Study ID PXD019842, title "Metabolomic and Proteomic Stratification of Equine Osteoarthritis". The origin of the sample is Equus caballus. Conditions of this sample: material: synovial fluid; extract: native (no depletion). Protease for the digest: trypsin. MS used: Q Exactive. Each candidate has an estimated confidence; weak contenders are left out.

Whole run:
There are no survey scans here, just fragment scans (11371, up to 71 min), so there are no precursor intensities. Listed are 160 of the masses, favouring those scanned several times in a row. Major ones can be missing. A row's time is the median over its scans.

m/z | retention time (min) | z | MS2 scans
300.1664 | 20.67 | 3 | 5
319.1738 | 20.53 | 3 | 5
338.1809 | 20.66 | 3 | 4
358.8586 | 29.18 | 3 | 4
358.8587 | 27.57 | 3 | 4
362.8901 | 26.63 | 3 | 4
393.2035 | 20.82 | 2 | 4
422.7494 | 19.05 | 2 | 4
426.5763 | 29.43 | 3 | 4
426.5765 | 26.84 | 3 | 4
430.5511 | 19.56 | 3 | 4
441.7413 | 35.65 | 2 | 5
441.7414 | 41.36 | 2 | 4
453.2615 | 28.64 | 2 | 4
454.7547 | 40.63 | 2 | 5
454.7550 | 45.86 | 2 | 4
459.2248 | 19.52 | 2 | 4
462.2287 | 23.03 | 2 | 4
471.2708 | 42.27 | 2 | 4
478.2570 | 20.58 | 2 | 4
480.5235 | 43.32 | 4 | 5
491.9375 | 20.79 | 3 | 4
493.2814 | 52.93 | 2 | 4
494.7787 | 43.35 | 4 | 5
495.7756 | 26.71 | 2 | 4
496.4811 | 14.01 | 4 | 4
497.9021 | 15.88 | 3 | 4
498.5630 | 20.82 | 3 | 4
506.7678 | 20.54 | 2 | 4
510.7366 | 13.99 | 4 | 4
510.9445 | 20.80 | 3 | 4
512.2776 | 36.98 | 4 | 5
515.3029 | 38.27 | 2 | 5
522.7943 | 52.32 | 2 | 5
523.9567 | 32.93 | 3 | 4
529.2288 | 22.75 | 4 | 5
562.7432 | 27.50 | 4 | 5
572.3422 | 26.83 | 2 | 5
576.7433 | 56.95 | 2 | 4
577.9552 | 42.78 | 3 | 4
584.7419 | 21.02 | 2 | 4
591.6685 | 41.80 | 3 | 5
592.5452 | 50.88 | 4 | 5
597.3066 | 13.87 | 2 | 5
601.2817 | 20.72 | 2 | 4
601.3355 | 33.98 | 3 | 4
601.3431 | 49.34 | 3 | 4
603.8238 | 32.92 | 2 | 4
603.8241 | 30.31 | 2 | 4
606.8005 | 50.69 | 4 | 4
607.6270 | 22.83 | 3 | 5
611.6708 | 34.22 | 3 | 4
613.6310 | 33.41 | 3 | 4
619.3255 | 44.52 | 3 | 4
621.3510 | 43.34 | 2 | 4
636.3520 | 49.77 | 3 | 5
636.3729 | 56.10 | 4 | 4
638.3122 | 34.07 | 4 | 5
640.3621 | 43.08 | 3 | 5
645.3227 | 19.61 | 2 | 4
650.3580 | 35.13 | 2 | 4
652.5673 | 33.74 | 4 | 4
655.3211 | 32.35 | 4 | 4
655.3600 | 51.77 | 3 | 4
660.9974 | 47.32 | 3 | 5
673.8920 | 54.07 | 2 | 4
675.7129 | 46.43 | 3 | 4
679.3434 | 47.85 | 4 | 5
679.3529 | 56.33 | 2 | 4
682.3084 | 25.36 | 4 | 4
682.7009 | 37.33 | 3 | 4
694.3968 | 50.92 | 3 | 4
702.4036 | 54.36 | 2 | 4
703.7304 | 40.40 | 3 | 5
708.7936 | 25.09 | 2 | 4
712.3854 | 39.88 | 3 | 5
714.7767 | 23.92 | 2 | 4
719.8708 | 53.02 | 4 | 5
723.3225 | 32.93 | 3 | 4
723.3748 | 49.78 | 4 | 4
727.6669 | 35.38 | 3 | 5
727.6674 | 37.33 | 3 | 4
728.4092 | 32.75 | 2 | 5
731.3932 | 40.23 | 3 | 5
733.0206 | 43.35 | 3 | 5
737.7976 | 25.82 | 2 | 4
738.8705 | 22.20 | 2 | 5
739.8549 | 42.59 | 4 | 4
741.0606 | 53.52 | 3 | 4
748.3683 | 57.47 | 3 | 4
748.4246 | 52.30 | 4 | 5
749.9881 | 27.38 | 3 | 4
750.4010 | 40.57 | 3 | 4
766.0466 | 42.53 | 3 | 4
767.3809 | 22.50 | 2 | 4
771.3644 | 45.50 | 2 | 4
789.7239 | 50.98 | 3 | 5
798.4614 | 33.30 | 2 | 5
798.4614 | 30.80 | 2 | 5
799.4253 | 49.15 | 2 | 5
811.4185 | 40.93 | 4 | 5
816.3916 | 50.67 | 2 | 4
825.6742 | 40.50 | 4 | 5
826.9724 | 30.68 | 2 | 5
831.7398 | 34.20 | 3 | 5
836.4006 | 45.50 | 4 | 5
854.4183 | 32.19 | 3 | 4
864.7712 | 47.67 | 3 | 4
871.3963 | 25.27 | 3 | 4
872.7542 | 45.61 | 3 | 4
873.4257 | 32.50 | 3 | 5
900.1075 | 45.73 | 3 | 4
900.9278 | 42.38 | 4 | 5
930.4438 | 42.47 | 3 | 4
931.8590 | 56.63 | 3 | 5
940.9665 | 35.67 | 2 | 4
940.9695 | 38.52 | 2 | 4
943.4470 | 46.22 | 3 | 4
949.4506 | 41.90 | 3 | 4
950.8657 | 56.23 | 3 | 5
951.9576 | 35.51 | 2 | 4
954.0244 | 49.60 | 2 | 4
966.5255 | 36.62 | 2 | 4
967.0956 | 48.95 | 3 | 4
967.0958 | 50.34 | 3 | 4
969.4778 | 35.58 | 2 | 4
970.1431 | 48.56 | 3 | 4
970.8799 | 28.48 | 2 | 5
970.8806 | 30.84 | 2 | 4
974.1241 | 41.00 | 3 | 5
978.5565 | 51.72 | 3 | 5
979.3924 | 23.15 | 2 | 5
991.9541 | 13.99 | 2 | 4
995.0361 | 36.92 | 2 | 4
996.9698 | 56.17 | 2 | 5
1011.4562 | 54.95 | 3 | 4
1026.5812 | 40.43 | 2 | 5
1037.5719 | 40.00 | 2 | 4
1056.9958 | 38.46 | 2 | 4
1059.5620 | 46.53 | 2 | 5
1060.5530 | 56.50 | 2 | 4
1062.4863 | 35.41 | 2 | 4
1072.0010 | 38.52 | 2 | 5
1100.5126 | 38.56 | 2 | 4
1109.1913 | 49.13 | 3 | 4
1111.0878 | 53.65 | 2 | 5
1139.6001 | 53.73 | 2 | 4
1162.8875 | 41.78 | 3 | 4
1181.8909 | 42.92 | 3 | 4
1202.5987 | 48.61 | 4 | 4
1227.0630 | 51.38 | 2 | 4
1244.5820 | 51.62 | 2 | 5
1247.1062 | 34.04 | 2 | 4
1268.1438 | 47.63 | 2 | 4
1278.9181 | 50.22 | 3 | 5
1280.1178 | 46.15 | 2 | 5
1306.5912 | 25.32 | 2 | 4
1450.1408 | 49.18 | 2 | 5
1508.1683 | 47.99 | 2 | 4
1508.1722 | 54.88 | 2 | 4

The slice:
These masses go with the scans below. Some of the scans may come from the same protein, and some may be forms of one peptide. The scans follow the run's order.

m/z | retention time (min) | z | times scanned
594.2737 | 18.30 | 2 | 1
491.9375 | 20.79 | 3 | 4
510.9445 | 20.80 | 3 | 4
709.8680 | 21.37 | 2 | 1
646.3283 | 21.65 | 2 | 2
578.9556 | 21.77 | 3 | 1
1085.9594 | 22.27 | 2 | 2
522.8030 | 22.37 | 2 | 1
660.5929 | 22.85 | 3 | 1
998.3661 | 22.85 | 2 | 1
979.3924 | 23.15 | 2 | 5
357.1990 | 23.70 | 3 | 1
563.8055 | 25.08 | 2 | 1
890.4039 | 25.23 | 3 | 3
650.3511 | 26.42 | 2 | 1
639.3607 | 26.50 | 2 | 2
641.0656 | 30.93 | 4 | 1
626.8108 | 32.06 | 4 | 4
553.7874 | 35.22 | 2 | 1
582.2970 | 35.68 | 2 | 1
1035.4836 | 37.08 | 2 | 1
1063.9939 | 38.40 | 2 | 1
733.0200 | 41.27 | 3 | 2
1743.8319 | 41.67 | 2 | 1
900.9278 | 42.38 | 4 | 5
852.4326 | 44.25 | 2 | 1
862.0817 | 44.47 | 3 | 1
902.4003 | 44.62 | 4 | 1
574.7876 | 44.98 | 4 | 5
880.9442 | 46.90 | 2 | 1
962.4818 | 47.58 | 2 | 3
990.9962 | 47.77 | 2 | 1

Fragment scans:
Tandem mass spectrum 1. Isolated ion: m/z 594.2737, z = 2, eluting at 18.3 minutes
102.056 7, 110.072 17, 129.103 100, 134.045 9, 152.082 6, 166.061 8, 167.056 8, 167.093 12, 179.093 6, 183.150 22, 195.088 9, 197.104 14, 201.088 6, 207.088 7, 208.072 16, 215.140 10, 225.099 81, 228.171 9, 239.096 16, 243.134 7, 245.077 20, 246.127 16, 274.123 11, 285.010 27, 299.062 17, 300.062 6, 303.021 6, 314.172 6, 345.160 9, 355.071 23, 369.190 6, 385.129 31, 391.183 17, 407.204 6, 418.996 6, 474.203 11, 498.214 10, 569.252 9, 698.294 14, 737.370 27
Top candidate: SHC(+57.02)IAEVKED - near certain
From: Albumin (ALB, P35747)
Peak identities: [(102.056, "Imm-E"), (110.072, "Imm-H"), (134.045, "y_1"), (197.104, "a_2"), (207.088, "b_2-H2O"), (225.099, "b_2"), (245.077, "y_2-H2O"), (314.172, "IAE internal"), (345.160, "C(+57.02)IA internal"), (385.129, "b_3"), (391.183, "y_3"), (474.203, "C(+57.02)IAE internal"), (498.214, "b_4"), (569.252, "b_5"), (698.294, "b_6")]

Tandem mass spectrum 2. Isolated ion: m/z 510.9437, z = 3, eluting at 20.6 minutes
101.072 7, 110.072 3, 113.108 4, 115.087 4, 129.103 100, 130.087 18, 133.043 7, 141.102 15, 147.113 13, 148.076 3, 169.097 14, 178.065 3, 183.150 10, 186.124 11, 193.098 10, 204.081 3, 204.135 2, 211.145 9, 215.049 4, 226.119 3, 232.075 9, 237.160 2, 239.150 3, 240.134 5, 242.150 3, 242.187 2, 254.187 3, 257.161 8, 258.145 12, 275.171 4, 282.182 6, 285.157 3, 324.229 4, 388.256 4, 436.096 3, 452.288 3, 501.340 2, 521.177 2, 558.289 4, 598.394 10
Top candidate: (+57.02)-LKAC(+57.02)C(+57.02)DKPLLQK - toss-up or LKAC(+57.02)C(+57.02)DK(+57.02)PLLQK - long shot or LKAC(+57.02)C(+57.02)D(+57.02)KPLLQK - long shot
From: Albumin (ALB, P35747), if the peptide is right
Peak identities, taking the likeliest candidate: [(101.072, "Imm-Q"), (129.103, "y_1-H2O"), (130.087, "y_1-NH3"), (133.043, "Imm-C(cam)"), (141.102, "b_2-H2O(2+)"), (147.113, "y_1"), (257.161, "y_2-H2O"), (258.145, "y_2-NH3"), (275.171, "y_2"), (282.182, "b_2-NH3"), (324.229, "PLL internal"), (388.256, "y_3"), (436.096, "C(+57.02)C(+57.02)D internal"), (452.288, "PLLQ internal"), (501.340, "y_4"), (598.394, "y_5")]

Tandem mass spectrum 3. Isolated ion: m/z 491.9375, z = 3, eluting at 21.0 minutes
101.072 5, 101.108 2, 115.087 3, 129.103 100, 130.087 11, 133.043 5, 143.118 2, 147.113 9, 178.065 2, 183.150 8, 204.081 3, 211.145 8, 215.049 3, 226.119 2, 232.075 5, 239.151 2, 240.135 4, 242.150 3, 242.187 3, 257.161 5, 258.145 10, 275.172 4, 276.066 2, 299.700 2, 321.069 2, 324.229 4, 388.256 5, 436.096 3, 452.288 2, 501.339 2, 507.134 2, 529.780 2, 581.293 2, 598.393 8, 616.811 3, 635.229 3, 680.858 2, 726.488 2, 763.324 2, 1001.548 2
Top candidate: LKAC(+57.02)C(+57.02)DKPLLQK - near certain
From: Albumin (ALB, P35747)
Peak identities: [(101.072, "Imm-Q"), (101.108, "Imm-K"), (129.103, "y_1-H2O"), (130.087, "y_1-NH3"), (133.043, "Imm-C(cam)"), (147.113, "y_1"), (242.187, "b_2"), (257.161, "y_2-H2O"), (258.145, "y_2-NH3"), (275.172, "y_2"), (299.700, "y_5(2+)"), (324.229, "PLL internal"), (388.256, "y_3"), (436.096, "C(+57.02)C(+57.02)D internal"), (452.288, "PLLQ internal"), (501.339, "y_4"), (507.134, "AC(+57.02)C(+57.02)D internal"), (581.293, "y_9(2+)"), (598.393, "y_5"), (616.811, "y_10(2+)"), (680.858, "y_11(2+)"), (726.488, "y_6"), (1001.548, "y_8")]

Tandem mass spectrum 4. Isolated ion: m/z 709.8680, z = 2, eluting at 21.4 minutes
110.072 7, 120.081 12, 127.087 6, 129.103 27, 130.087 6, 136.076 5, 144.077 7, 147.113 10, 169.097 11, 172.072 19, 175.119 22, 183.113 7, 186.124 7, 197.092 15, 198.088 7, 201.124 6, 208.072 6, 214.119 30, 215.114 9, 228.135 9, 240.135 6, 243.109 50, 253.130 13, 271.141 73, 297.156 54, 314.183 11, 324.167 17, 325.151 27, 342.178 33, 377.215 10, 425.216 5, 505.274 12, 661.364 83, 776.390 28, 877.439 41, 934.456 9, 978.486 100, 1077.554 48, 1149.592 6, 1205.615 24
Top candidate: VNGAVTTDGVQTTR - likely
Peak identities: [(144.077, "NG-CO internal"), (172.072, "NG internal"), (175.119, "y_1"), (183.113, "VT-H2O internal"), (186.124, "a_2"), (197.092, "b_2-NH3"), (201.124, "VT internal"), (214.119, "b_2"), (228.135, "VQ internal"), (243.109, "NGA internal"), (253.130, "b_3-H2O"), (271.141, "b_3"), (314.183, "a_4"), (324.167, "b_4-H2O"), (325.151, "b_4-NH3"), (342.178, "b_4"), (377.215, "y_3"), (505.274, "y_4"), (661.364, "y_6"), (776.390, "y_7"), (877.439, "y_8"), (978.486, "y_9"), (1077.554, "y_10"), (1205.615, "y_12")]

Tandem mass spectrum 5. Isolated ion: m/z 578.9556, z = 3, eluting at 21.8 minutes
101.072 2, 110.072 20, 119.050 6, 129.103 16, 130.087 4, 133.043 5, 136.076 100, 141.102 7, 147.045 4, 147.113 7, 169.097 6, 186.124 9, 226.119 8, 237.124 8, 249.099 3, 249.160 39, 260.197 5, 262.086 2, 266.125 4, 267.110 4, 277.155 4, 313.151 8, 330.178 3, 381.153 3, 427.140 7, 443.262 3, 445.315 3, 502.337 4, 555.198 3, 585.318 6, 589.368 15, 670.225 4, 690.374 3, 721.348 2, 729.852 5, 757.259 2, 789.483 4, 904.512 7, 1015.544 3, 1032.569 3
Top candidate: YIC(+57.02)EHQDSISGK(+57.02)LK - very likely
From: Albumin (ALB, P35747)
Peak identities: [(101.072, "Imm-Q"), (110.072, "Imm-H"), (129.103, "y_1-H2O"), (130.087, "y_1-NH3"), (133.043, "Imm-C(cam)"), (136.076, "Imm-Y"), (147.113, "y_1"), (249.099, "EH-H2O internal"), (249.160, "a_2"), (260.197, "y_2"), (266.125, "HQ internal"), (267.110, "EH internal"), (277.155, "b_2"), (330.178, "SGK(+57.02) internal"), (381.153, "HQD internal"), (427.140, "C(+57.02)EH internal"), (443.262, "ISGK(+57.02) internal"), (445.315, "y_3"), (502.337, "y_4"), (555.198, "C(+57.02)EHQ internal"), (585.318, "y_10(2+)"), (589.368, "y_5"), (721.348, "y_12-NH3(2+)"), (729.852, "y_12(2+)"), (789.483, "y_7"), (904.512, "y_8"), (1015.544, "y_9-NH3"), (1032.569, "y_9")]

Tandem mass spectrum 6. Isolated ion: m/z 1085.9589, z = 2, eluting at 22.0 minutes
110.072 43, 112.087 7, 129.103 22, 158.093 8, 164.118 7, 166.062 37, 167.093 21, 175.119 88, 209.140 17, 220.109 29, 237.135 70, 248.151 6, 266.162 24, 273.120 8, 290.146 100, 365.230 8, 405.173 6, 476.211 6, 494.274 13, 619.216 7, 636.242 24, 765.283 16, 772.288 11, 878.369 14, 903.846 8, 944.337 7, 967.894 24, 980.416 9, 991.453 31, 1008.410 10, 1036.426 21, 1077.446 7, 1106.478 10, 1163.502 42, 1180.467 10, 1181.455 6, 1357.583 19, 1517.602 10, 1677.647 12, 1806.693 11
Top candidate: VHKEC(+57.02)C(+57.02)H(+57.02)GDLLEC(+57.02)ADDR - very likely
From: Albumin (ALB, P35747)
Peak identities: [(110.072, "Imm-H"), (112.087, "Imm-R-NH3"), (158.093, "y_1-NH3"), (175.119, "y_1"), (209.140, "a_2"), (237.135, "b_2"), (266.162, "HK internal"), (273.120, "y_2-NH3"), (290.146, "y_2"), (365.230, "b_3"), (405.173, "y_3"), (476.211, "y_4"), (494.274, "b_4"), (619.216, "y_5-NH3"), (636.242, "y_5"), (765.283, "y_6"), (878.369, "y_7"), (903.846, "y_14(2+)"), (967.894, "y_15(2+)"), (980.416, "a_7"), (991.453, "y_8"), (1008.410, "b_7"), (1036.426, "y_16(2+)"), (1077.446, "precursor-NH3(2+)"), (1106.478, "y_9"), (1163.502, "y_10"), (1180.467, "b_9"), (1357.583, "y_11"), (1517.602, "y_12"), (1677.647, "y_13"), (1806.693, "y_14")]

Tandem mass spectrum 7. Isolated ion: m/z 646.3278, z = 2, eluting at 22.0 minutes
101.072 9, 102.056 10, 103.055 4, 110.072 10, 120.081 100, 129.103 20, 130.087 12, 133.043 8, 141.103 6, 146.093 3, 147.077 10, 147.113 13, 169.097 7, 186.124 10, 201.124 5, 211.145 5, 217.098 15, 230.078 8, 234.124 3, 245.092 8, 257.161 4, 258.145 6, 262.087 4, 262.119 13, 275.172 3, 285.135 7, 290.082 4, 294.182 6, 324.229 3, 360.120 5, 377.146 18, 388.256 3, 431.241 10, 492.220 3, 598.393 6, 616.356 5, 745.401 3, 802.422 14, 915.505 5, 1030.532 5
Top candidate: FNDLGEK(+57.02)HFK - likely
From: Albumin (ALB, P35747), if the peptide is right
Peak identities: [(102.056, "Imm-E"), (110.072, "Imm-H"), (120.081, "Imm-F"), (129.103, "y_1-H2O"), (130.087, "y_1-NH3"), (147.113, "y_1"), (230.078, "ND internal"), (234.124, "a_2"), (245.092, "b_2-NH3"), (262.119, "b_2"), (285.135, "HF internal"), (294.182, "y_2"), (360.120, "b_3-NH3"), (377.146, "b_3"), (431.241, "y_3"), (616.356, "y_4"), (745.401, "y_5"), (802.422, "y_6"), (915.505, "y_7"), (1030.532, "y_8")]

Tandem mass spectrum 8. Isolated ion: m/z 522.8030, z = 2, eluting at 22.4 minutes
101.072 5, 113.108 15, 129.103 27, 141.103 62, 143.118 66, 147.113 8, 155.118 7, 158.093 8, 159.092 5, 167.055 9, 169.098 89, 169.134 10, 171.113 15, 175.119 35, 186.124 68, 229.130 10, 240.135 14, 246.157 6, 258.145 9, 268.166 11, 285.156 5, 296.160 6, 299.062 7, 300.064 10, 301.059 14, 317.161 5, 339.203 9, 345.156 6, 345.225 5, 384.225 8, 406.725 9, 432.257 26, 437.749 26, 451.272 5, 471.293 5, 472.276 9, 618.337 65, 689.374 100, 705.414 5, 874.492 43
Top candidate: AVK(+57.02)AWSVAR - very likely
From: Albumin (ALB, P35747)
Peak identities: [(143.118, "a_2"), (158.093, "y_1-NH3"), (159.092, "Imm-W"), (171.113, "b_2"), (175.119, "y_1"), (229.130, "y_2-NH3"), (240.135, "SVA-H2O internal"), (246.157, "y_2"), (258.145, "SVA internal"), (339.203, "b_3-NH3"), (345.156, "AWS internal"), (345.225, "y_3"), (432.257, "y_4"), (437.749, "y_7(2+)"), (618.337, "y_5"), (689.374, "y_6"), (874.492, "y_7")]

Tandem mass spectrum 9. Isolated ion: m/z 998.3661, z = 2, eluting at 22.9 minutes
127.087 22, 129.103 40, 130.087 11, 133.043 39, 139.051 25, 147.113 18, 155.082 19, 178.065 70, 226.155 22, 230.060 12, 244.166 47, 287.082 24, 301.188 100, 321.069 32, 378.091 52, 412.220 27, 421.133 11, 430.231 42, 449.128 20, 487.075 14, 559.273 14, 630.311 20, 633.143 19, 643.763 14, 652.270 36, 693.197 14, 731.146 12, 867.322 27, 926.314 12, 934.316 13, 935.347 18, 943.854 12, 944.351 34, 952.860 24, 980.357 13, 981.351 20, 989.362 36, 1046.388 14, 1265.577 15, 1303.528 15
Top candidate: unassigned

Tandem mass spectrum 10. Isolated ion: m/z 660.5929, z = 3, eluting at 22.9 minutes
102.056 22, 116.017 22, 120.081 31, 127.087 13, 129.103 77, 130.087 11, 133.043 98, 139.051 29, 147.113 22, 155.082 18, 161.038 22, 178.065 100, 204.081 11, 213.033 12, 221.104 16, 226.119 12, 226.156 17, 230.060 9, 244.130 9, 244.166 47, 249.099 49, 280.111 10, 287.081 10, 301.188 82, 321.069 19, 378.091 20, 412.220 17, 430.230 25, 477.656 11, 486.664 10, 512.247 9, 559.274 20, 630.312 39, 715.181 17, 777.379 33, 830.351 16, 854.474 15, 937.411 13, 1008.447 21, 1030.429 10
Top candidate: C(+57.02)C(+57.02)GAEDKEAC(+57.02)FAEEGPK and a sodium ion in place of a proton (+21.982 Da), position not fixed by the fragments - very likely
From: a variant or close relative of Albumin (ALB, P35747)
Peak identities: [(102.056, "Imm-E"), (120.081, "Imm-F"), (127.087, "GP-CO internal"), (129.103, "y_1-H2O"), (130.087, "y_1-NH3"), (133.043, "a_1"), (147.113, "y_1"), (155.082, "GP internal"), (226.156, "y_2-H2O"), (244.130, "DK internal"), (244.166, "y_2"), (301.188, "y_3"), (321.069, "b_2"), (378.091, "b_3"), (412.220, "y_4-H2O"), (430.230, "y_4"), (477.656, "b_8-H2O(2+)"), (486.664, "b_8(2+)"), (559.274, "y_5"), (630.312, "y_6"), (715.181, "b_6"), (777.379, "y_7"), (830.351, "y_15(2+)"), (937.411, "y_8"), (1008.447, "y_9")]

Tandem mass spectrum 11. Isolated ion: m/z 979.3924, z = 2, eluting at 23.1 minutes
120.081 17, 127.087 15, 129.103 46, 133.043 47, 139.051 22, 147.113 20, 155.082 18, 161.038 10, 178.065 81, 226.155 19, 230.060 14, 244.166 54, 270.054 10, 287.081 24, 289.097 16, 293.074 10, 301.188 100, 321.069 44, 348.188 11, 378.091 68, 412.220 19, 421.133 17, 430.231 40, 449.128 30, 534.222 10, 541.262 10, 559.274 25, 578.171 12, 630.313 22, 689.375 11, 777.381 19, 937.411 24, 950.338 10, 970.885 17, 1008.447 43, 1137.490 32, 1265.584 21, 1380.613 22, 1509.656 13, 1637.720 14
Compared with scan 10, this peptide measures about 21.99 Da lighter. Recurring here: scan 10's y_2, y_3, y_4, y_5, y_6, y_7, y_8 and y_9.
Top candidate: C(+57.02)C(+57.02)GAEDKEAC(+57.02)FAEEGPK - near certain
From: a variant or close relative of Albumin (ALB, P35747)
Peak identities: [(120.081, "Imm-F"), (127.087, "GP-CO internal"), (129.103, "y_1-H2O"), (133.043, "a_1"), (147.113, "y_1"), (155.082, "GP internal"), (226.155, "y_2-H2O"), (244.166, "y_2"), (289.097, "C(+57.02)GA internal"), (293.074, "a_2"), (301.188, "y_3"), (321.069, "b_2"), (378.091, "b_3"), (412.220, "y_4-H2O"), (421.133, "a_4"), (430.231, "y_4"), (449.128, "b_4"), (541.262, "y_5-H2O"), (559.274, "y_5"), (578.171, "b_5"), (630.313, "y_6"), (777.381, "y_7"), (937.411, "y_8"), (950.338, "b_8"), (970.885, "precursor-NH3(2+)"), (1008.447, "y_9"), (1137.490, "y_10"), (1265.584, "y_11"), (1380.613, "y_12"), (1509.656, "y_13"), (1637.720, "y_15")]

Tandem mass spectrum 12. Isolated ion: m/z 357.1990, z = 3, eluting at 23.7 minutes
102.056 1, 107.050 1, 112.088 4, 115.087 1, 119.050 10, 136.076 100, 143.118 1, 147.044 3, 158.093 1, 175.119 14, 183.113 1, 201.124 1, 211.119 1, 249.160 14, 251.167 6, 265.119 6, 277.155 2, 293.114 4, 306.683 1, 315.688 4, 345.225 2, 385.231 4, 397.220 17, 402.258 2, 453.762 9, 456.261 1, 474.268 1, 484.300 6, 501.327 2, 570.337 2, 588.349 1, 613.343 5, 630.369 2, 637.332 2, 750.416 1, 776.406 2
Top candidate: YLYEVARR - near certain
From: Albumin (ALB, P35747)
Peak identities: [(102.056, "Imm-E"), (112.088, "Imm-R-NH3"), (136.076, "Imm-Y"), (158.093, "y_1-NH3"), (175.119, "y_1"), (249.160, "a_2"), (251.167, "y_4(2+)"), (265.119, "YE-CO internal"), (277.155, "b_2"), (293.114, "YE internal"), (306.683, "y_5-H2O(2+)"), (315.688, "y_5(2+)"), (385.231, "y_3-NH3"), (397.220, "y_6(2+)"), (402.258, "y_3"), (453.762, "y_7(2+)"), (456.261, "EVAR internal"), (484.300, "y_4-NH3"), (501.327, "y_4"), (613.343, "y_5-NH3"), (630.369, "y_5"), (776.406, "y_6-NH3")]

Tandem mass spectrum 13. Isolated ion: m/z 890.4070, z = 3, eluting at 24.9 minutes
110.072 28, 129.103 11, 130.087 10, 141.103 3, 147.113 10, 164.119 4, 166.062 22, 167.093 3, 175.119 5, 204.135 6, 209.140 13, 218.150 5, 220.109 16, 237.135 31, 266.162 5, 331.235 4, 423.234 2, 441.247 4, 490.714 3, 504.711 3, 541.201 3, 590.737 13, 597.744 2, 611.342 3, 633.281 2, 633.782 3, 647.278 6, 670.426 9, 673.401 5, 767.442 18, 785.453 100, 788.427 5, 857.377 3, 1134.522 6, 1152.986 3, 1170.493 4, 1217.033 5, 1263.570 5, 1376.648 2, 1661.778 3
Against scan 6, this peptide measures about 498.30 Da heavier. Recurring here: scan 6's b_2. Moved by the same mass: that scan's y_1 to 673.401 (y_6 here), y_2 to 788.427 (y_7 here), y_5 to 1134.522 (y_10 here), y_6 to 1263.570 (y_11 here), y_7 to 1376.648 (y_12 here).
Top candidate: VHKEC(+57.02)C(+57.02)H(+57.02)GDLLEC(+57.02)ADDRADLAK - toss-up or VHKE(+57.02)C(+57.02)C(+57.02)HGDLLEC(+57.02)ADDRADLAK - long shot or VHKEC(+57.02)C(+57.02)HGD(+57.02)LLEC(+57.02)ADDRADLAK - long shot
From: Albumin (ALB, P35747), if the peptide is right
Peak identities, taking the likeliest candidate: [(110.072, "Imm-H"), (129.103, "y_1-H2O"), (130.087, "y_1-NH3"), (147.113, "y_1"), (209.140, "a_2"), (218.150, "y_2"), (237.135, "b_2"), (266.162, "HK internal"), (331.235, "y_3"), (504.711, "b_7(2+)"), (590.737, "b_9(2+)"), (647.278, "b_10(2+)"), (673.401, "y_6"), (788.427, "y_7"), (857.377, "y_21(3+)"), (1134.522, "y_10"), (1152.986, "y_19(2+)"), (1217.033, "y_20(2+)"), (1263.570, "y_11"), (1376.648, "y_12"), (1661.778, "y_15")]

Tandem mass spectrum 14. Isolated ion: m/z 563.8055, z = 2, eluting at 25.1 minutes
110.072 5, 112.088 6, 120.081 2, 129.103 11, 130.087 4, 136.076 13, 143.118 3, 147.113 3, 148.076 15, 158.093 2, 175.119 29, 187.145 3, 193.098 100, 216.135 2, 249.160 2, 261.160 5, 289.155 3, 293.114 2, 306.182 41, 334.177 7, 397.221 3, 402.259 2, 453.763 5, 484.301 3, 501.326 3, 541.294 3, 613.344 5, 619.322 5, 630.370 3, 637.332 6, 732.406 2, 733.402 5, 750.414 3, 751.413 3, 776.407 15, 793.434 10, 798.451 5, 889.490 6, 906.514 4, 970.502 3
Relative to scan 12, this peptide measures about 57.02 Da heavier. Recurring here: that scan's y_1, y_3, y_4, y_5, y_6(2+) and y_7(2+). Shifted by that mass: scan 12's b_2 to 334.177.
Top candidate: (+57.02)-YLYEVARR - very likely
From: Albumin (ALB, P35747)
Peak identities: [(112.088, "Imm-R-NH3"), (136.076, "Imm-Y"), (158.093, "y_1-NH3"), (175.119, "y_1"), (193.098, "a_1"), (293.114, "YE internal"), (306.182, "a_2"), (334.177, "b_2"), (397.221, "y_6(2+)"), (402.259, "y_3"), (453.763, "y_7(2+)"), (484.301, "y_4-NH3"), (501.326, "y_4"), (613.344, "y_5-NH3"), (630.370, "y_5"), (776.407, "y_6-NH3"), (793.434, "y_6"), (889.490, "y_7-NH3"), (906.514, "y_7")]

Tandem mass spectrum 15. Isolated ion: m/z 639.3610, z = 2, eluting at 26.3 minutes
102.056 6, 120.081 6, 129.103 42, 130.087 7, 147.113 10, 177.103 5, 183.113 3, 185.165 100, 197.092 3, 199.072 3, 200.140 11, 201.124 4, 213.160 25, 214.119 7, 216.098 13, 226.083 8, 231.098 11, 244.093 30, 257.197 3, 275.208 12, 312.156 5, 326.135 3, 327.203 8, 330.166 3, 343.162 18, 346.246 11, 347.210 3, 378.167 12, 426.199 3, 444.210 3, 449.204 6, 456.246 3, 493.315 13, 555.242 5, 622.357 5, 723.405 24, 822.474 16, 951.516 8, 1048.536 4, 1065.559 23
Top candidate: LVNEVTEFAKK - near certain
From: Albumin (ALB, P35747)
Peak identities: [(102.056, "Imm-E"), (120.081, "Imm-F"), (129.103, "y_1-H2O"), (130.087, "y_1-NH3"), (147.113, "y_1"), (183.113, "VT-H2O internal"), (185.165, "a_2"), (200.140, "AK internal"), (201.124, "VT internal"), (213.160, "b_2"), (214.119, "VN internal"), (216.098, "NE-CO internal"), (226.083, "NE-H2O internal"), (231.098, "TE internal"), (244.093, "NE internal"), (257.197, "y_2-H2O"), (275.208, "y_2"), (312.156, "EVT-H2O internal"), (327.203, "b_3"), (330.166, "EVT internal"), (343.162, "VNE internal"), (346.246, "y_3"), (347.210, "FAK internal"), (378.167, "TEF internal"), (444.210, "NEVT internal"), (449.204, "TEFA internal"), (456.246, "b_4"), (493.315, "y_4"), (622.357, "y_5"), (723.405, "y_6"), (822.474, "y_7"), (951.516, "y_8"), (1048.536, "y_9-NH3"), (1065.559, "y_9")]

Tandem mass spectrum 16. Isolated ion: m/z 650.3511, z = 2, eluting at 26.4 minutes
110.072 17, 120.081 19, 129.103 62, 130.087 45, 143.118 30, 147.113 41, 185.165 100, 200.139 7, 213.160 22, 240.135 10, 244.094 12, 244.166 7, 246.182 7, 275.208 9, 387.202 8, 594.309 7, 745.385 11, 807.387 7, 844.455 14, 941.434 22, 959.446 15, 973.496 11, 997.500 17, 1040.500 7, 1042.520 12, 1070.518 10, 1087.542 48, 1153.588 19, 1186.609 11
Relative to scan 15, this peptide measures about 21.98 Da heavier. Shared peaks include scan 15's b_2, y_1 and y_2. Shifted by that mass: that scan's y_6 to 745.385, y_7 to 844.455, y_8 to 973.496, y_9 to 1087.542.
Top candidate: LVNEVTEFAKK + a sodium ion in place of a proton (+21.982 Da) (site open) - very likely
From: Albumin (ALB, P35747)
Peak identities: [(120.081, "Imm-F"), (129.103, "y_1-H2O"), (130.087, "y_1-NH3"), (147.113, "y_1"), (185.165, "a_2"), (200.139, "AK internal"), (213.160, "b_2"), (244.094, "NE internal"), (275.208, "y_2"), (745.385, "y_6"), (807.387, "b_7"), (844.455, "y_7"), (973.496, "y_8"), (1070.518, "y_9-NH3"), (1087.542, "y_9"), (1153.588, "b_10"), (1186.609, "y_10")]

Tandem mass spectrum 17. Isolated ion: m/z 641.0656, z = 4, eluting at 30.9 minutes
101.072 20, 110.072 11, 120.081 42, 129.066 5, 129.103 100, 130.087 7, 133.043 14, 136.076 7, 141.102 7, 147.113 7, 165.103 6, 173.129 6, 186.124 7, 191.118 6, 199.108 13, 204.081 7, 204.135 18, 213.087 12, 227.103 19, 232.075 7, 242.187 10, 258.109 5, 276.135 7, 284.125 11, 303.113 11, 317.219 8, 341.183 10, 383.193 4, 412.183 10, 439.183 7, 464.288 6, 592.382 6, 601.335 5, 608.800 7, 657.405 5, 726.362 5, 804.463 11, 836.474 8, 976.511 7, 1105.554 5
Top candidate: LKPEPDAQC(+57.02)AAFQED(+57.02)PDKFLGK - long shot
From: Albumin (ALB, P35747), if the peptide is right
Peak identities: [(101.072, "Imm-Q"), (120.081, "Imm-F"), (129.103, "y_1-H2O"), (130.087, "y_1-NH3"), (133.043, "Imm-C(cam)"), (147.113, "y_1"), (186.124, "y_2-H2O"), (204.135, "y_2"), (242.187, "b_2"), (284.125, "PDA internal"), (303.113, "C(+57.02)AA internal"), (317.219, "y_3"), (341.183, "PDK internal"), (412.183, "PDAQ internal"), (439.183, "PEPD internal"), (464.288, "y_4"), (592.382, "y_5"), (601.335, "PDKFL internal"), (608.800, "y_10-NH3(2+)"), (726.362, "y_12(2+)"), (804.463, "y_7"), (976.511, "y_8"), (1105.554, "y_9")]

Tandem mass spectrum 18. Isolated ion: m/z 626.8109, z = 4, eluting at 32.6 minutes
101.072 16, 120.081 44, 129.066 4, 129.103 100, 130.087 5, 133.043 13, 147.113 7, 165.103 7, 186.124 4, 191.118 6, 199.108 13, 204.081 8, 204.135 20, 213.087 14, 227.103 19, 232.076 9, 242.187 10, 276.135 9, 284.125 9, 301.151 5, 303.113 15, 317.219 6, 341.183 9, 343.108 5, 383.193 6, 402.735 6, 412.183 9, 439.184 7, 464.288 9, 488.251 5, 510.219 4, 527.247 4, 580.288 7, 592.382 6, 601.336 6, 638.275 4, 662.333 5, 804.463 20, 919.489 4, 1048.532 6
Top candidate: LKPEPDAQC(+57.02)AAFQEDPDKFLGK - very likely
From: Albumin (ALB, P35747)
Peak identities: [(101.072, "Imm-Q"), (120.081, "Imm-F"), (129.103, "y_1-H2O"), (130.087, "y_1-NH3"), (133.043, "Imm-C(cam)"), (147.113, "y_1"), (186.124, "y_2-H2O"), (204.135, "y_2"), (242.187, "b_2"), (284.125, "PDA internal"), (303.113, "C(+57.02)AA internal"), (317.219, "y_3"), (341.183, "PDK internal"), (402.735, "y_7(2+)"), (412.183, "PDAQ internal"), (439.184, "PEPD internal"), (464.288, "y_4"), (488.251, "PDKF internal"), (510.219, "PEPDA internal"), (580.288, "y_10-NH3(2+)"), (592.382, "y_5"), (601.336, "PDKFL internal"), (638.275, "PEPDAQ internal"), (662.333, "y_11(2+)"), (804.463, "y_7"), (919.489, "y_8"), (1048.532, "y_9")]

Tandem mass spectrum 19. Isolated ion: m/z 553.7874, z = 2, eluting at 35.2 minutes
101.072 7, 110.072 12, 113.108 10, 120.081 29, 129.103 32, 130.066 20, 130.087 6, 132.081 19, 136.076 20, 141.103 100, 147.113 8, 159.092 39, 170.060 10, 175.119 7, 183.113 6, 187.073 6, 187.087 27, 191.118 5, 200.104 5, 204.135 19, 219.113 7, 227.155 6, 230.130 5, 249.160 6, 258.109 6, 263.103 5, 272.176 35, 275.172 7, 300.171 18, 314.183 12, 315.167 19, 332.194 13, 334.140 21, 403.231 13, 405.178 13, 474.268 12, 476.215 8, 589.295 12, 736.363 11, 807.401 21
Top candidate: LWAFDAAQGK - near certain
From: Protein AMBP (AMBP, A0A5F5PEG5)
Peak identities: [(101.072, "Imm-Q"), (120.081, "Imm-F"), (129.103, "y_1-H2O"), (130.087, "y_1-NH3"), (147.113, "y_1"), (159.092, "Imm-W"), (187.073, "DA internal"), (191.118, "AF-CO internal"), (200.104, "AQ internal"), (204.135, "y_2"), (219.113, "AF internal"), (258.109, "DAA internal"), (263.103, "FD internal"), (272.176, "a_2"), (300.171, "b_2"), (314.183, "y_3-H2O"), (315.167, "y_3-NH3"), (332.194, "y_3"), (334.140, "AFD internal"), (403.231, "y_4"), (405.178, "AFDA internal"), (474.268, "y_5"), (589.295, "y_6"), (736.363, "y_7"), (807.401, "y_8")]

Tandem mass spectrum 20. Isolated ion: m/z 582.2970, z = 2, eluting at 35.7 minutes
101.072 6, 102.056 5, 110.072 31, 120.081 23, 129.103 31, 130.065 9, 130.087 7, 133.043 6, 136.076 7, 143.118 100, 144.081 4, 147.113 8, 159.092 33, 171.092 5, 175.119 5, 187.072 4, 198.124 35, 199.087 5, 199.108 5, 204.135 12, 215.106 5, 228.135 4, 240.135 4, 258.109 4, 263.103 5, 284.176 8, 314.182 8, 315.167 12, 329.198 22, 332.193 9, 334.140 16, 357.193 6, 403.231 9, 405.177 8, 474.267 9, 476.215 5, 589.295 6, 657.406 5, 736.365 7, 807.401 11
Against scan 19, this peptide measures about 57.02 Da heavier. Recurring here: that scan's y_1, y_2, y_3, y_4, y_5, y_6, y_7 and y_8. Shifted by that mass: scan 19's b_2 to 357.193.
Top candidate: (+57.02)-LWAFDAAQGK - likely
From: Protein AMBP (AMBP, A0A5F5PEG5), if the peptide is right
Peak identities: [(101.072, "Imm-Q"), (120.081, "Imm-F"), (129.103, "y_1-H2O"), (130.087, "y_1-NH3"), (143.118, "a_1"), (147.113, "y_1"), (159.092, "Imm-W"), (187.072, "DA internal"), (204.135, "y_2"), (258.109, "DAA internal"), (263.103, "FD internal"), (314.182, "y_3-H2O"), (315.167, "y_3-NH3"), (329.198, "a_2"), (332.193, "y_3"), (334.140, "AFD internal"), (357.193, "b_2"), (403.231, "y_4"), (405.177, "AFDA internal"), (474.267, "y_5"), (589.295, "y_6"), (736.365, "y_7"), (807.401, "y_8")]

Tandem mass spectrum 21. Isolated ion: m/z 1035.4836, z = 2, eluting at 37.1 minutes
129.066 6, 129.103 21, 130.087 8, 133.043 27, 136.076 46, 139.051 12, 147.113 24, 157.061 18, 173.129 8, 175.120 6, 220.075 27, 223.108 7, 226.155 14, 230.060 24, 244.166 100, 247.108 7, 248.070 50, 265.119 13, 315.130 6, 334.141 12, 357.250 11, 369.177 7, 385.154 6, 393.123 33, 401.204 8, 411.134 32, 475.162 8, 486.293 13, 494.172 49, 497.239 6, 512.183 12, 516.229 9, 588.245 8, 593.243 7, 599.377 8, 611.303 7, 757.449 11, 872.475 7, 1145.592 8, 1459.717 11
Top candidate: C(+57.02)SYTVDAQC(+57.02)IDGTIEIPK - near certain
From: Beta-2-glycoprotein 1 (APOH, F6Z041)
Peak identities: [(129.103, "y_1-H2O"), (130.087, "y_1-NH3"), (133.043, "a_1"), (136.076, "Imm-Y"), (147.113, "y_1"), (220.075, "a_2"), (226.155, "y_2-H2O"), (230.060, "b_2-H2O"), (244.166, "y_2"), (247.108, "YT-H2O internal"), (248.070, "b_2"), (265.119, "YT internal"), (315.130, "DAQ internal"), (357.250, "y_3"), (393.123, "b_3-H2O"), (401.204, "GTIE internal"), (411.134, "b_3"), (475.162, "DAQC(+57.02) internal"), (486.293, "y_4"), (494.172, "b_4-H2O"), (512.183, "b_4"), (593.243, "b_5-H2O"), (599.377, "y_5"), (757.449, "y_7"), (872.475, "y_8"), (1145.592, "y_10"), (1459.717, "y_13")]

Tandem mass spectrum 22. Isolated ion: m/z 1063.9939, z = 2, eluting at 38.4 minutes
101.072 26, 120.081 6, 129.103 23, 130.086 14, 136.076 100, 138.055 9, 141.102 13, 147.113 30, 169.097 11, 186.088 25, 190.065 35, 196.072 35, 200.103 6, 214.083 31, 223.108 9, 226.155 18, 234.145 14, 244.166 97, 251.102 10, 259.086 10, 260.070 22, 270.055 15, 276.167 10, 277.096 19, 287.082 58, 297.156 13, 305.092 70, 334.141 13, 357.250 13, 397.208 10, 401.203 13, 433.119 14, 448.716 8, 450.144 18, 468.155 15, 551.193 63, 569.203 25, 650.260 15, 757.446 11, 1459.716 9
Top candidate: (+57.02)-C(+57.02)SYTVDAQC(+57.02)IDGTIEIPK - toss-up
From: Beta-2-glycoprotein 1 (APOH, F6Z041), if the peptide is right
Peak identities: [(101.072, "Imm-Q"), (129.103, "y_1-H2O"), (130.086, "y_1-NH3"), (136.076, "Imm-Y"), (147.113, "y_1"), (190.065, "a_1"), (200.103, "AQ internal"), (223.108, "SY-CO internal"), (226.155, "y_2-H2O"), (244.166, "y_2"), (251.102, "SY internal"), (277.096, "a_2"), (287.082, "b_2-H2O"), (305.092, "b_2"), (357.250, "y_3"), (401.203, "GTIE internal"), (450.144, "b_3-H2O"), (468.155, "b_3"), (551.193, "b_4-H2O"), (569.203, "b_4"), (650.260, "b_5-H2O"), (757.446, "y_7"), (1459.716, "y_13")]

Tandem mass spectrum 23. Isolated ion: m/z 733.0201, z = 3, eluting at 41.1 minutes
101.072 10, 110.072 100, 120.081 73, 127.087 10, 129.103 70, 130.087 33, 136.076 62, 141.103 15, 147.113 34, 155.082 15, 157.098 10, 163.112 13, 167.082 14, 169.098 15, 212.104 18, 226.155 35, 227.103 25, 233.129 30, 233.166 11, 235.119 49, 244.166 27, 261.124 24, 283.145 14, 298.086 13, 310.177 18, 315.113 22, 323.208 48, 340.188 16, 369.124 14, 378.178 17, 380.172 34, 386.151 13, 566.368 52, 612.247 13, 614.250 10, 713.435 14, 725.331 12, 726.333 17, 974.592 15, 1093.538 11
Top candidate: HPYFYGPELLFH(+57.02)AEEYK - long shot or HPYFYGPELLFHAE(+57.02)EYK - long shot or HPYFYGPELLFHAEE(+57.02)YK - long shot
From: Albumin (ALB, P35747), if the peptide is right
Peak identities, taking the likeliest candidate: [(110.072, "Imm-H"), (120.081, "Imm-F"), (129.103, "y_1-H2O"), (130.087, "y_1-NH3"), (136.076, "Imm-Y"), (147.113, "y_1"), (235.119, "b_2"), (310.177, "y_2"), (340.188, "PEL internal"), (380.172, "b_3-H2O"), (725.331, "PYFYGP internal"), (1093.538, "y_8")]

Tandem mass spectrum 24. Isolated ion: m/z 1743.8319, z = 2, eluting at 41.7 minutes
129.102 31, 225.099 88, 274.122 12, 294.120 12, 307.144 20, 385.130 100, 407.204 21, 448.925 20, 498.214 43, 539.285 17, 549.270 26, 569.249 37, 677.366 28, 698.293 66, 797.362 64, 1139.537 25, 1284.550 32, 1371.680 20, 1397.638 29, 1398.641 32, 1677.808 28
Compared with scan 1, this peptide measures about 2299.12 Da heavier. Shared peaks include scan 1's b_2, b_3, b_4, b_5 and b_6.
Top candidate: SHC(+57.02)IAEVKEDDLPSDLPALAADFAEDKEIC(+57.02)K - very likely
From: Albumin (ALB, P35747)
Peak identities: [(129.102, "y_1-H2O"), (225.099, "b_2"), (274.122, "C(+57.02)I internal"), (307.144, "y_2"), (385.130, "b_3"), (498.214, "b_4"), (539.285, "PALAAD internal"), (549.270, "y_4"), (569.249, "b_5"), (677.366, "y_5"), (698.293, "b_6"), (797.362, "b_7"), (1139.537, "y_9"), (1284.550, "b_11"), (1397.638, "b_12"), (1398.641, "b_12 iso1"), (1677.808, "y_15")]

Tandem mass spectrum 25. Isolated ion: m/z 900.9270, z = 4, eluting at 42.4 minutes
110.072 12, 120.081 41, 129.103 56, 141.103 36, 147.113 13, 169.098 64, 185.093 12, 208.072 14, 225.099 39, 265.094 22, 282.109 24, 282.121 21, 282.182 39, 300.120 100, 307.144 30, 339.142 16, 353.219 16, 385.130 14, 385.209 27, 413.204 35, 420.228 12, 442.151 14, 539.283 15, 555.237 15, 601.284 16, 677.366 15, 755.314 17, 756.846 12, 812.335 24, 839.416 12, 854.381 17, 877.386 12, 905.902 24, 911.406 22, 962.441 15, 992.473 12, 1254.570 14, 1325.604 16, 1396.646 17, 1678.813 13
Top candidate: not identified

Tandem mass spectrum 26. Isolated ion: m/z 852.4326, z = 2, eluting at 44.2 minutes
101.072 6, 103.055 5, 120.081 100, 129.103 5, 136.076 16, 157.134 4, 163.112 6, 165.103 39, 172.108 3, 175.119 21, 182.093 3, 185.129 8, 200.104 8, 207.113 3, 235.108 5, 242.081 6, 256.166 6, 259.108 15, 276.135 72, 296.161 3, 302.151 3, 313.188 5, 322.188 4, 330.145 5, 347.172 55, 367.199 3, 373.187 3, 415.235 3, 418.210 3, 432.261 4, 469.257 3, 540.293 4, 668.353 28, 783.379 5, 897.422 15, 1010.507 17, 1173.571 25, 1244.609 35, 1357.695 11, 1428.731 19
Top candidate: FQAIAYLNDQAFFR - near certain
From: Zinc-alpha-2-glycoprotein (AZGP1, A0A3Q2I8Y6)
Peak identities: [(101.072, "Imm-Q"), (120.081, "Imm-F"), (136.076, "Imm-Y"), (157.134, "AI-CO internal"), (172.108, "QA-CO internal"), (175.119, "y_1"), (185.129, "AI internal"), (200.104, "QA internal"), (207.113, "AY-CO internal"), (235.108, "AY internal"), (256.166, "AIA internal"), (259.108, "b_2-NH3"), (276.135, "b_2"), (313.188, "QAI internal"), (322.188, "y_2"), (330.145, "b_3-NH3"), (347.172, "b_3"), (469.257, "y_3"), (540.293, "y_4"), (668.353, "y_5"), (783.379, "y_6"), (897.422, "y_7"), (1010.507, "y_8"), (1173.571, "y_9"), (1244.609, "y_10"), (1357.695, "y_11"), (1428.731, "y_12")]

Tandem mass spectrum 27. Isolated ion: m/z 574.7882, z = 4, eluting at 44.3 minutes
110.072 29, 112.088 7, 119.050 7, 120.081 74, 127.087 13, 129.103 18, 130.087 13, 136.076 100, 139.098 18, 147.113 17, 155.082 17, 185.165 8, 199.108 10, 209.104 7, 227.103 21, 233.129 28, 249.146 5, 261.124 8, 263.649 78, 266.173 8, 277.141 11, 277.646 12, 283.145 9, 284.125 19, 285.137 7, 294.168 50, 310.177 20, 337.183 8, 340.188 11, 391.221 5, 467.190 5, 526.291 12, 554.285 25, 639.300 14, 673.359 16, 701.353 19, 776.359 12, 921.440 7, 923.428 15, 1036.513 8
Top candidate: RHPYFYGPELLFHAEEYK - near certain
From: Albumin (ALB, P35747)
Peak identities: [(110.072, "Imm-H"), (112.088, "Imm-R-NH3"), (120.081, "Imm-F"), (127.087, "GP-CO internal"), (129.103, "y_1-H2O"), (130.087, "y_1-NH3"), (136.076, "Imm-Y"), (147.113, "y_1"), (155.082, "GP internal"), (199.108, "PE-CO internal"), (209.104, "HA internal"), (227.103, "PE internal"), (233.129, "PY-CO internal"), (261.124, "PY internal"), (266.173, "a_2"), (277.141, "b_2-NH3"), (277.646, "b_4(2+)"), (284.125, "GPE internal"), (285.137, "FH internal"), (294.168, "b_2"), (310.177, "y_2"), (340.188, "PEL internal"), (391.221, "b_3"), (467.190, "HAEE internal"), (526.291, "a_4"), (554.285, "b_4"), (639.300, "y_5"), (673.359, "a_5"), (701.353, "b_5"), (776.359, "y_6"), (921.440, "b_7"), (923.428, "y_7"), (1036.513, "y_8")]

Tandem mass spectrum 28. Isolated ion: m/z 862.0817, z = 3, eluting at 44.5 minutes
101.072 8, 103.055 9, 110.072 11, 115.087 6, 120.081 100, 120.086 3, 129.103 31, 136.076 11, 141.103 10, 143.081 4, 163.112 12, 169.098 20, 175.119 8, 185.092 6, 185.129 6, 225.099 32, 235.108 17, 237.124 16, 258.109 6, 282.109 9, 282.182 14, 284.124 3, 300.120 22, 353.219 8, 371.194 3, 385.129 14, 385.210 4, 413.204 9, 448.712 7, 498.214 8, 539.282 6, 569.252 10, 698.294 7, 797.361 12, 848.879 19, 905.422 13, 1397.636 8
Against scan 24, the neutral mass is about 902.43 Da lighter. The peaks in common include that scan's b_2, b_3, b_4, b_5, b_6, b_7 and b_12.
Top candidate: SHC(+57.02)IAEVKEDDLPSDLPALAADFA - very likely
From: Albumin (ALB, P35747)
Peak identities: [(110.072, "Imm-H"), (115.087, "AA-CO internal"), (120.081, "Imm-F"), (141.103, "PA-CO internal"), (143.081, "AA internal"), (169.098, "PA internal"), (185.092, "PS internal"), (185.129, "IA internal"), (225.099, "b_2"), (237.124, "y_2"), (258.109, "AAD internal"), (282.109, "PSD-H2O internal"), (282.182, "LPA internal"), (300.120, "PSD internal"), (353.219, "PALA internal"), (371.194, "LAAD internal"), (385.129, "b_3"), (413.204, "DLPS internal"), (498.214, "b_4"), (539.282, "PALAAD internal"), (569.252, "b_5"), (698.294, "b_6"), (797.361, "b_7"), (848.879, "b_15(2+)"), (905.422, "b_16(2+)"), (1397.636, "b_12")]

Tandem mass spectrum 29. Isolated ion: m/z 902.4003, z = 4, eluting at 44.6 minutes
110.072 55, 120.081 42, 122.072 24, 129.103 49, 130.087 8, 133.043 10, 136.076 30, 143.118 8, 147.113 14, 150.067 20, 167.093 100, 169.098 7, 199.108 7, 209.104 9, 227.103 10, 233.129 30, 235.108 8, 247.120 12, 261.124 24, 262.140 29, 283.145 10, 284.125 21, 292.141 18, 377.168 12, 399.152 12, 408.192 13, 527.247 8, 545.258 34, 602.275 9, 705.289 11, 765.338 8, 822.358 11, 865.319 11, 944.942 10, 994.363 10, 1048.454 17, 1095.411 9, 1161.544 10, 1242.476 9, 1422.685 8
Top candidate: H(+57.02)PYFYGPELLFHAEEYKADFTEC(+57.02)C(+57.02)PADDK - toss-up or (+57.02)-HPYFYGPELLFHAEEYKADFTEC(+57.02)C(+57.02)PADDK - long shot
From: Albumin (ALB, P35747), if the peptide is right
Peak identities, taking the likeliest candidate: [(110.072, "Imm-H"), (120.081, "Imm-F"), (129.103, "y_1-H2O"), (130.087, "y_1-NH3"), (133.043, "Imm-C(cam)"), (136.076, "Imm-Y"), (147.113, "y_1"), (167.093, "a_1"), (169.098, "PA internal"), (199.108, "PE-CO internal"), (209.104, "HA internal"), (227.103, "PE internal"), (233.129, "PY-CO internal"), (261.124, "PY internal"), (262.140, "y_2"), (284.125, "GPE internal"), (292.141, "b_2"), (377.168, "y_3"), (399.152, "PADD internal"), (408.192, "PYF internal"), (527.247, "y_5-H2O"), (545.258, "y_5"), (602.275, "b_4"), (705.289, "y_6"), (765.338, "b_5"), (822.358, "b_6"), (865.319, "y_7"), (994.363, "y_8"), (1048.454, "b_8"), (1095.411, "y_9"), (1161.544, "b_9"), (1242.476, "y_10")]

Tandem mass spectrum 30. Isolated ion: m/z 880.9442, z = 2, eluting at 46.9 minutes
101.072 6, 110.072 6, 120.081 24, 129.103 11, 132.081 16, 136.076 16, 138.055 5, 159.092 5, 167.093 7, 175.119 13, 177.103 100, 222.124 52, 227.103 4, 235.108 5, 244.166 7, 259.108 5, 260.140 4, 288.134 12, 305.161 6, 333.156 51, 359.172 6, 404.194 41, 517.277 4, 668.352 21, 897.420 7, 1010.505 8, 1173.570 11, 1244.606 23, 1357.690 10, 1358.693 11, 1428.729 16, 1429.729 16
Relative to scan 26, the neutral mass is about 57.02 Da heavier. The peaks in common include scan 26's y_1, y_5, y_7, y_8, y_9, y_10, y_11 and y_12. Moved by the same mass: that scan's b_2 to 333.156, b_3 to 404.194.
Top candidate: (+57.02)-FQAIAYLNDQAFFR - likely
From: Zinc-alpha-2-glycoprotein (AZGP1, A0A3Q2I8Y6), if the peptide is right
Peak identities: [(101.072, "Imm-Q"), (120.081, "Imm-F"), (136.076, "Imm-Y"), (175.119, "y_1"), (177.103, "a_1"), (235.108, "AY internal"), (305.161, "a_2"), (333.156, "b_2"), (404.194, "b_3"), (517.277, "b_4"), (668.352, "y_5"), (897.420, "y_7"), (1010.505, "y_8"), (1173.570, "y_9"), (1244.606, "y_10"), (1357.690, "y_11"), (1358.693, "y_11 iso1"), (1428.729, "y_12"), (1429.729, "y_12 iso1")]

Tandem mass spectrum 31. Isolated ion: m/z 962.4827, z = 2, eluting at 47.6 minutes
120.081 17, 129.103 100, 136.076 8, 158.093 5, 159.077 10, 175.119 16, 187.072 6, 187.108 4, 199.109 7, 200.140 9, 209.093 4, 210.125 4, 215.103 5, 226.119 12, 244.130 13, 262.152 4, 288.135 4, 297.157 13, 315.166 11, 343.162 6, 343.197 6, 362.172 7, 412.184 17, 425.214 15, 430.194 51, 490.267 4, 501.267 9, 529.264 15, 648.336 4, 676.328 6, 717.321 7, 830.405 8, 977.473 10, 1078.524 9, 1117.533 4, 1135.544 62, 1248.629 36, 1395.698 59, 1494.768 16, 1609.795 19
Top candidate: DAKDVFLGTFLYEYSR - near certain
From: Albumin (ALB, P35747)
Peak identities: [(120.081, "Imm-F"), (136.076, "Imm-Y"), (158.093, "y_1-NH3"), (159.077, "a_2"), (175.119, "y_1"), (187.072, "b_2"), (187.108, "DV-CO internal"), (200.140, "AK internal"), (215.103, "DV internal"), (244.130, "KD internal"), (262.152, "y_2"), (297.157, "b_3-H2O"), (315.166, "b_3"), (343.197, "KDV internal"), (362.172, "DVF internal"), (412.184, "b_4-H2O"), (425.214, "y_3"), (430.194, "b_4"), (490.267, "KDVF internal"), (501.267, "a_5"), (529.264, "b_5"), (648.336, "a_6"), (676.328, "b_6"), (717.321, "y_5"), (830.405, "y_6"), (977.473, "y_7"), (1078.524, "y_8"), (1117.533, "y_9-H2O"), (1135.544, "y_9"), (1248.629, "y_10"), (1395.698, "y_11"), (1494.768, "y_12"), (1609.795, "y_13")]

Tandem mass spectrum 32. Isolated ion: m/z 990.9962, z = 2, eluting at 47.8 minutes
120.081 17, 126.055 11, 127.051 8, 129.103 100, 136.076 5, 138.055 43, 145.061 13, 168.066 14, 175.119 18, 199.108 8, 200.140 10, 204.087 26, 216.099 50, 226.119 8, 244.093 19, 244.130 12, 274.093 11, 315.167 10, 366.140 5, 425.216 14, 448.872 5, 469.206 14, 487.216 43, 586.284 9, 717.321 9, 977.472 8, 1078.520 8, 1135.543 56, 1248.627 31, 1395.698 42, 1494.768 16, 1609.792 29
Relative to scan 31, this peptide measures about 57.03 Da heavier. The peaks in common include scan 31's y_5, y_7, y_8, y_9, y_10, y_11, y_12 and y_13. Moved by the same mass: scan 31's b_2 to 244.093, b_4 to 487.216, b_5 to 586.284.
Top candidate: (+57.02)-DAKDVFLGTFLYEYSR - likely or D(+57.02)AKDVFLGTFLYEYSR - long shot
From: Albumin (ALB, P35747), if the peptide is right
Peak identities, taking the likeliest candidate: [(120.081, "Imm-F"), (136.076, "Imm-Y"), (145.061, "a_1"), (175.119, "y_1"), (200.140, "AK internal"), (216.099, "a_2"), (244.093, "b_2"), (244.130, "KD internal"), (315.167, "AKD internal"), (425.216, "y_3"), (469.206, "b_4-H2O"), (487.216, "b_4"), (586.284, "b_5"), (717.321, "y_5"), (977.472, "y_7"), (1078.520, "y_8"), (1135.543, "y_9"), (1248.627, "y_10"), (1395.698, "y_11"), (1494.768, "y_12"), (1609.792, "y_13")]

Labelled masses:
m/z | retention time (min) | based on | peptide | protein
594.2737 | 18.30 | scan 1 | SHC(+57.02)IAEVKED | ALB
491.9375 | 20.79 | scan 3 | LKAC(+57.02)C(+57.02)DKPLLQK | ALB
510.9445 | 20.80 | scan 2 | (+57.02)-LKAC(+57.02)C(+57.02)DKPLLQK (uncertain) | ALB, if the peptide is right
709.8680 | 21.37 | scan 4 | VNGAVTTDGVQTTR (uncertain) | -
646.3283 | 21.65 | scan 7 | FNDLGEK(+57.02)HFK (uncertain) | ALB, if the peptide is right
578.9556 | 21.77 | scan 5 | YIC(+57.02)EHQDSISGK(+57.02)LK | ALB
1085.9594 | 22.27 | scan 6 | VHKEC(+57.02)C(+57.02)H(+57.02)GDLLEC(+57.02)ADDR | ALB
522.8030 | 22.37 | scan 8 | AVK(+57.02)AWSVAR | ALB
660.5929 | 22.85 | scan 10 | C(+57.02)C(+57.02)GAEDKEAC(+57.02)FAEEGPK, carrying a sodium ion in place of a proton (+21.982 Da) at an undetermined site | a variant or close relative of ALB
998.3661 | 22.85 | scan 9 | not assigned | -
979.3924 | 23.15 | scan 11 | C(+57.02)C(+57.02)GAEDKEAC(+57.02)FAEEGPK | a variant or close relative of ALB
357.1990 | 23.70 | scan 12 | YLYEVARR | ALB
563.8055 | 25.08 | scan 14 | (+57.02)-YLYEVARR | ALB
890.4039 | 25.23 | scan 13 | VHKEC(+57.02)C(+57.02)H(+57.02)GDLLEC(+57.02)ADDRADLAK (uncertain) | ALB, if the peptide is right
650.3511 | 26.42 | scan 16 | LVNEVTEFAKK with a sodium ion in place of a proton (+21.982 Da) (unlocalised) | ALB
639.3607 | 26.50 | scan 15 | LVNEVTEFAKK | ALB
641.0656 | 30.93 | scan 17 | LKPEPDAQC(+57.02)AAFQED(+57.02)PDKFLGK (only a guess) | ALB, if the peptide is right
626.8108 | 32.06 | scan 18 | LKPEPDAQC(+57.02)AAFQEDPDKFLGK | ALB
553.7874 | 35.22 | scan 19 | LWAFDAAQGK | AMBP
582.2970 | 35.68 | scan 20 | (+57.02)-LWAFDAAQGK (uncertain) | AMBP, if the peptide is right
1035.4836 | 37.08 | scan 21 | C(+57.02)SYTVDAQC(+57.02)IDGTIEIPK | APOH
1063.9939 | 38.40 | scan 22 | (+57.02)-C(+57.02)SYTVDAQC(+57.02)IDGTIEIPK (only a guess) | APOH, if the peptide is right
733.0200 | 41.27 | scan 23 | HPYFYGPELLFH(+57.02)AEEYK (only a guess) | ALB, if the peptide is right
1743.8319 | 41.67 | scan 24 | SHC(+57.02)IAEVKEDDLPSDLPALAADFAEDKEIC(+57.02)K | ALB
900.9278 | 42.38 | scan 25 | not assigned | -
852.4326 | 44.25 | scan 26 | FQAIAYLNDQAFFR | AZGP1
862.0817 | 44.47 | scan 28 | SHC(+57.02)IAEVKEDDLPSDLPALAADFA | ALB
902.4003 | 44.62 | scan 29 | H(+57.02)PYFYGPELLFHAEEYKADFTEC(+57.02)C(+57.02)PADDK (only a guess) | ALB, if the peptide is right
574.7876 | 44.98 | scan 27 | RHPYFYGPELLFHAEEYK | ALB
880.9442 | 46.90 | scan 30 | (+57.02)-FQAIAYLNDQAFFR (uncertain) | AZGP1, if the peptide is right
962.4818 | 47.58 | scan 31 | DAKDVFLGTFLYEYSR | ALB
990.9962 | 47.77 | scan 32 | (+57.02)-DAKDVFLGTFLYEYSR (uncertain) | ALB, if the peptide is right

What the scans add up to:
- Scans 1, 3, 5, 6, 8, 10, 11, 12, 14, 15, 16, 18, 24, 27, 28 and 31: 13 peptides of Albumin (ALB, P35747) or of its close relatives. Scans 2, 7, 13, 17, 23, 29 and 32 may belong here too.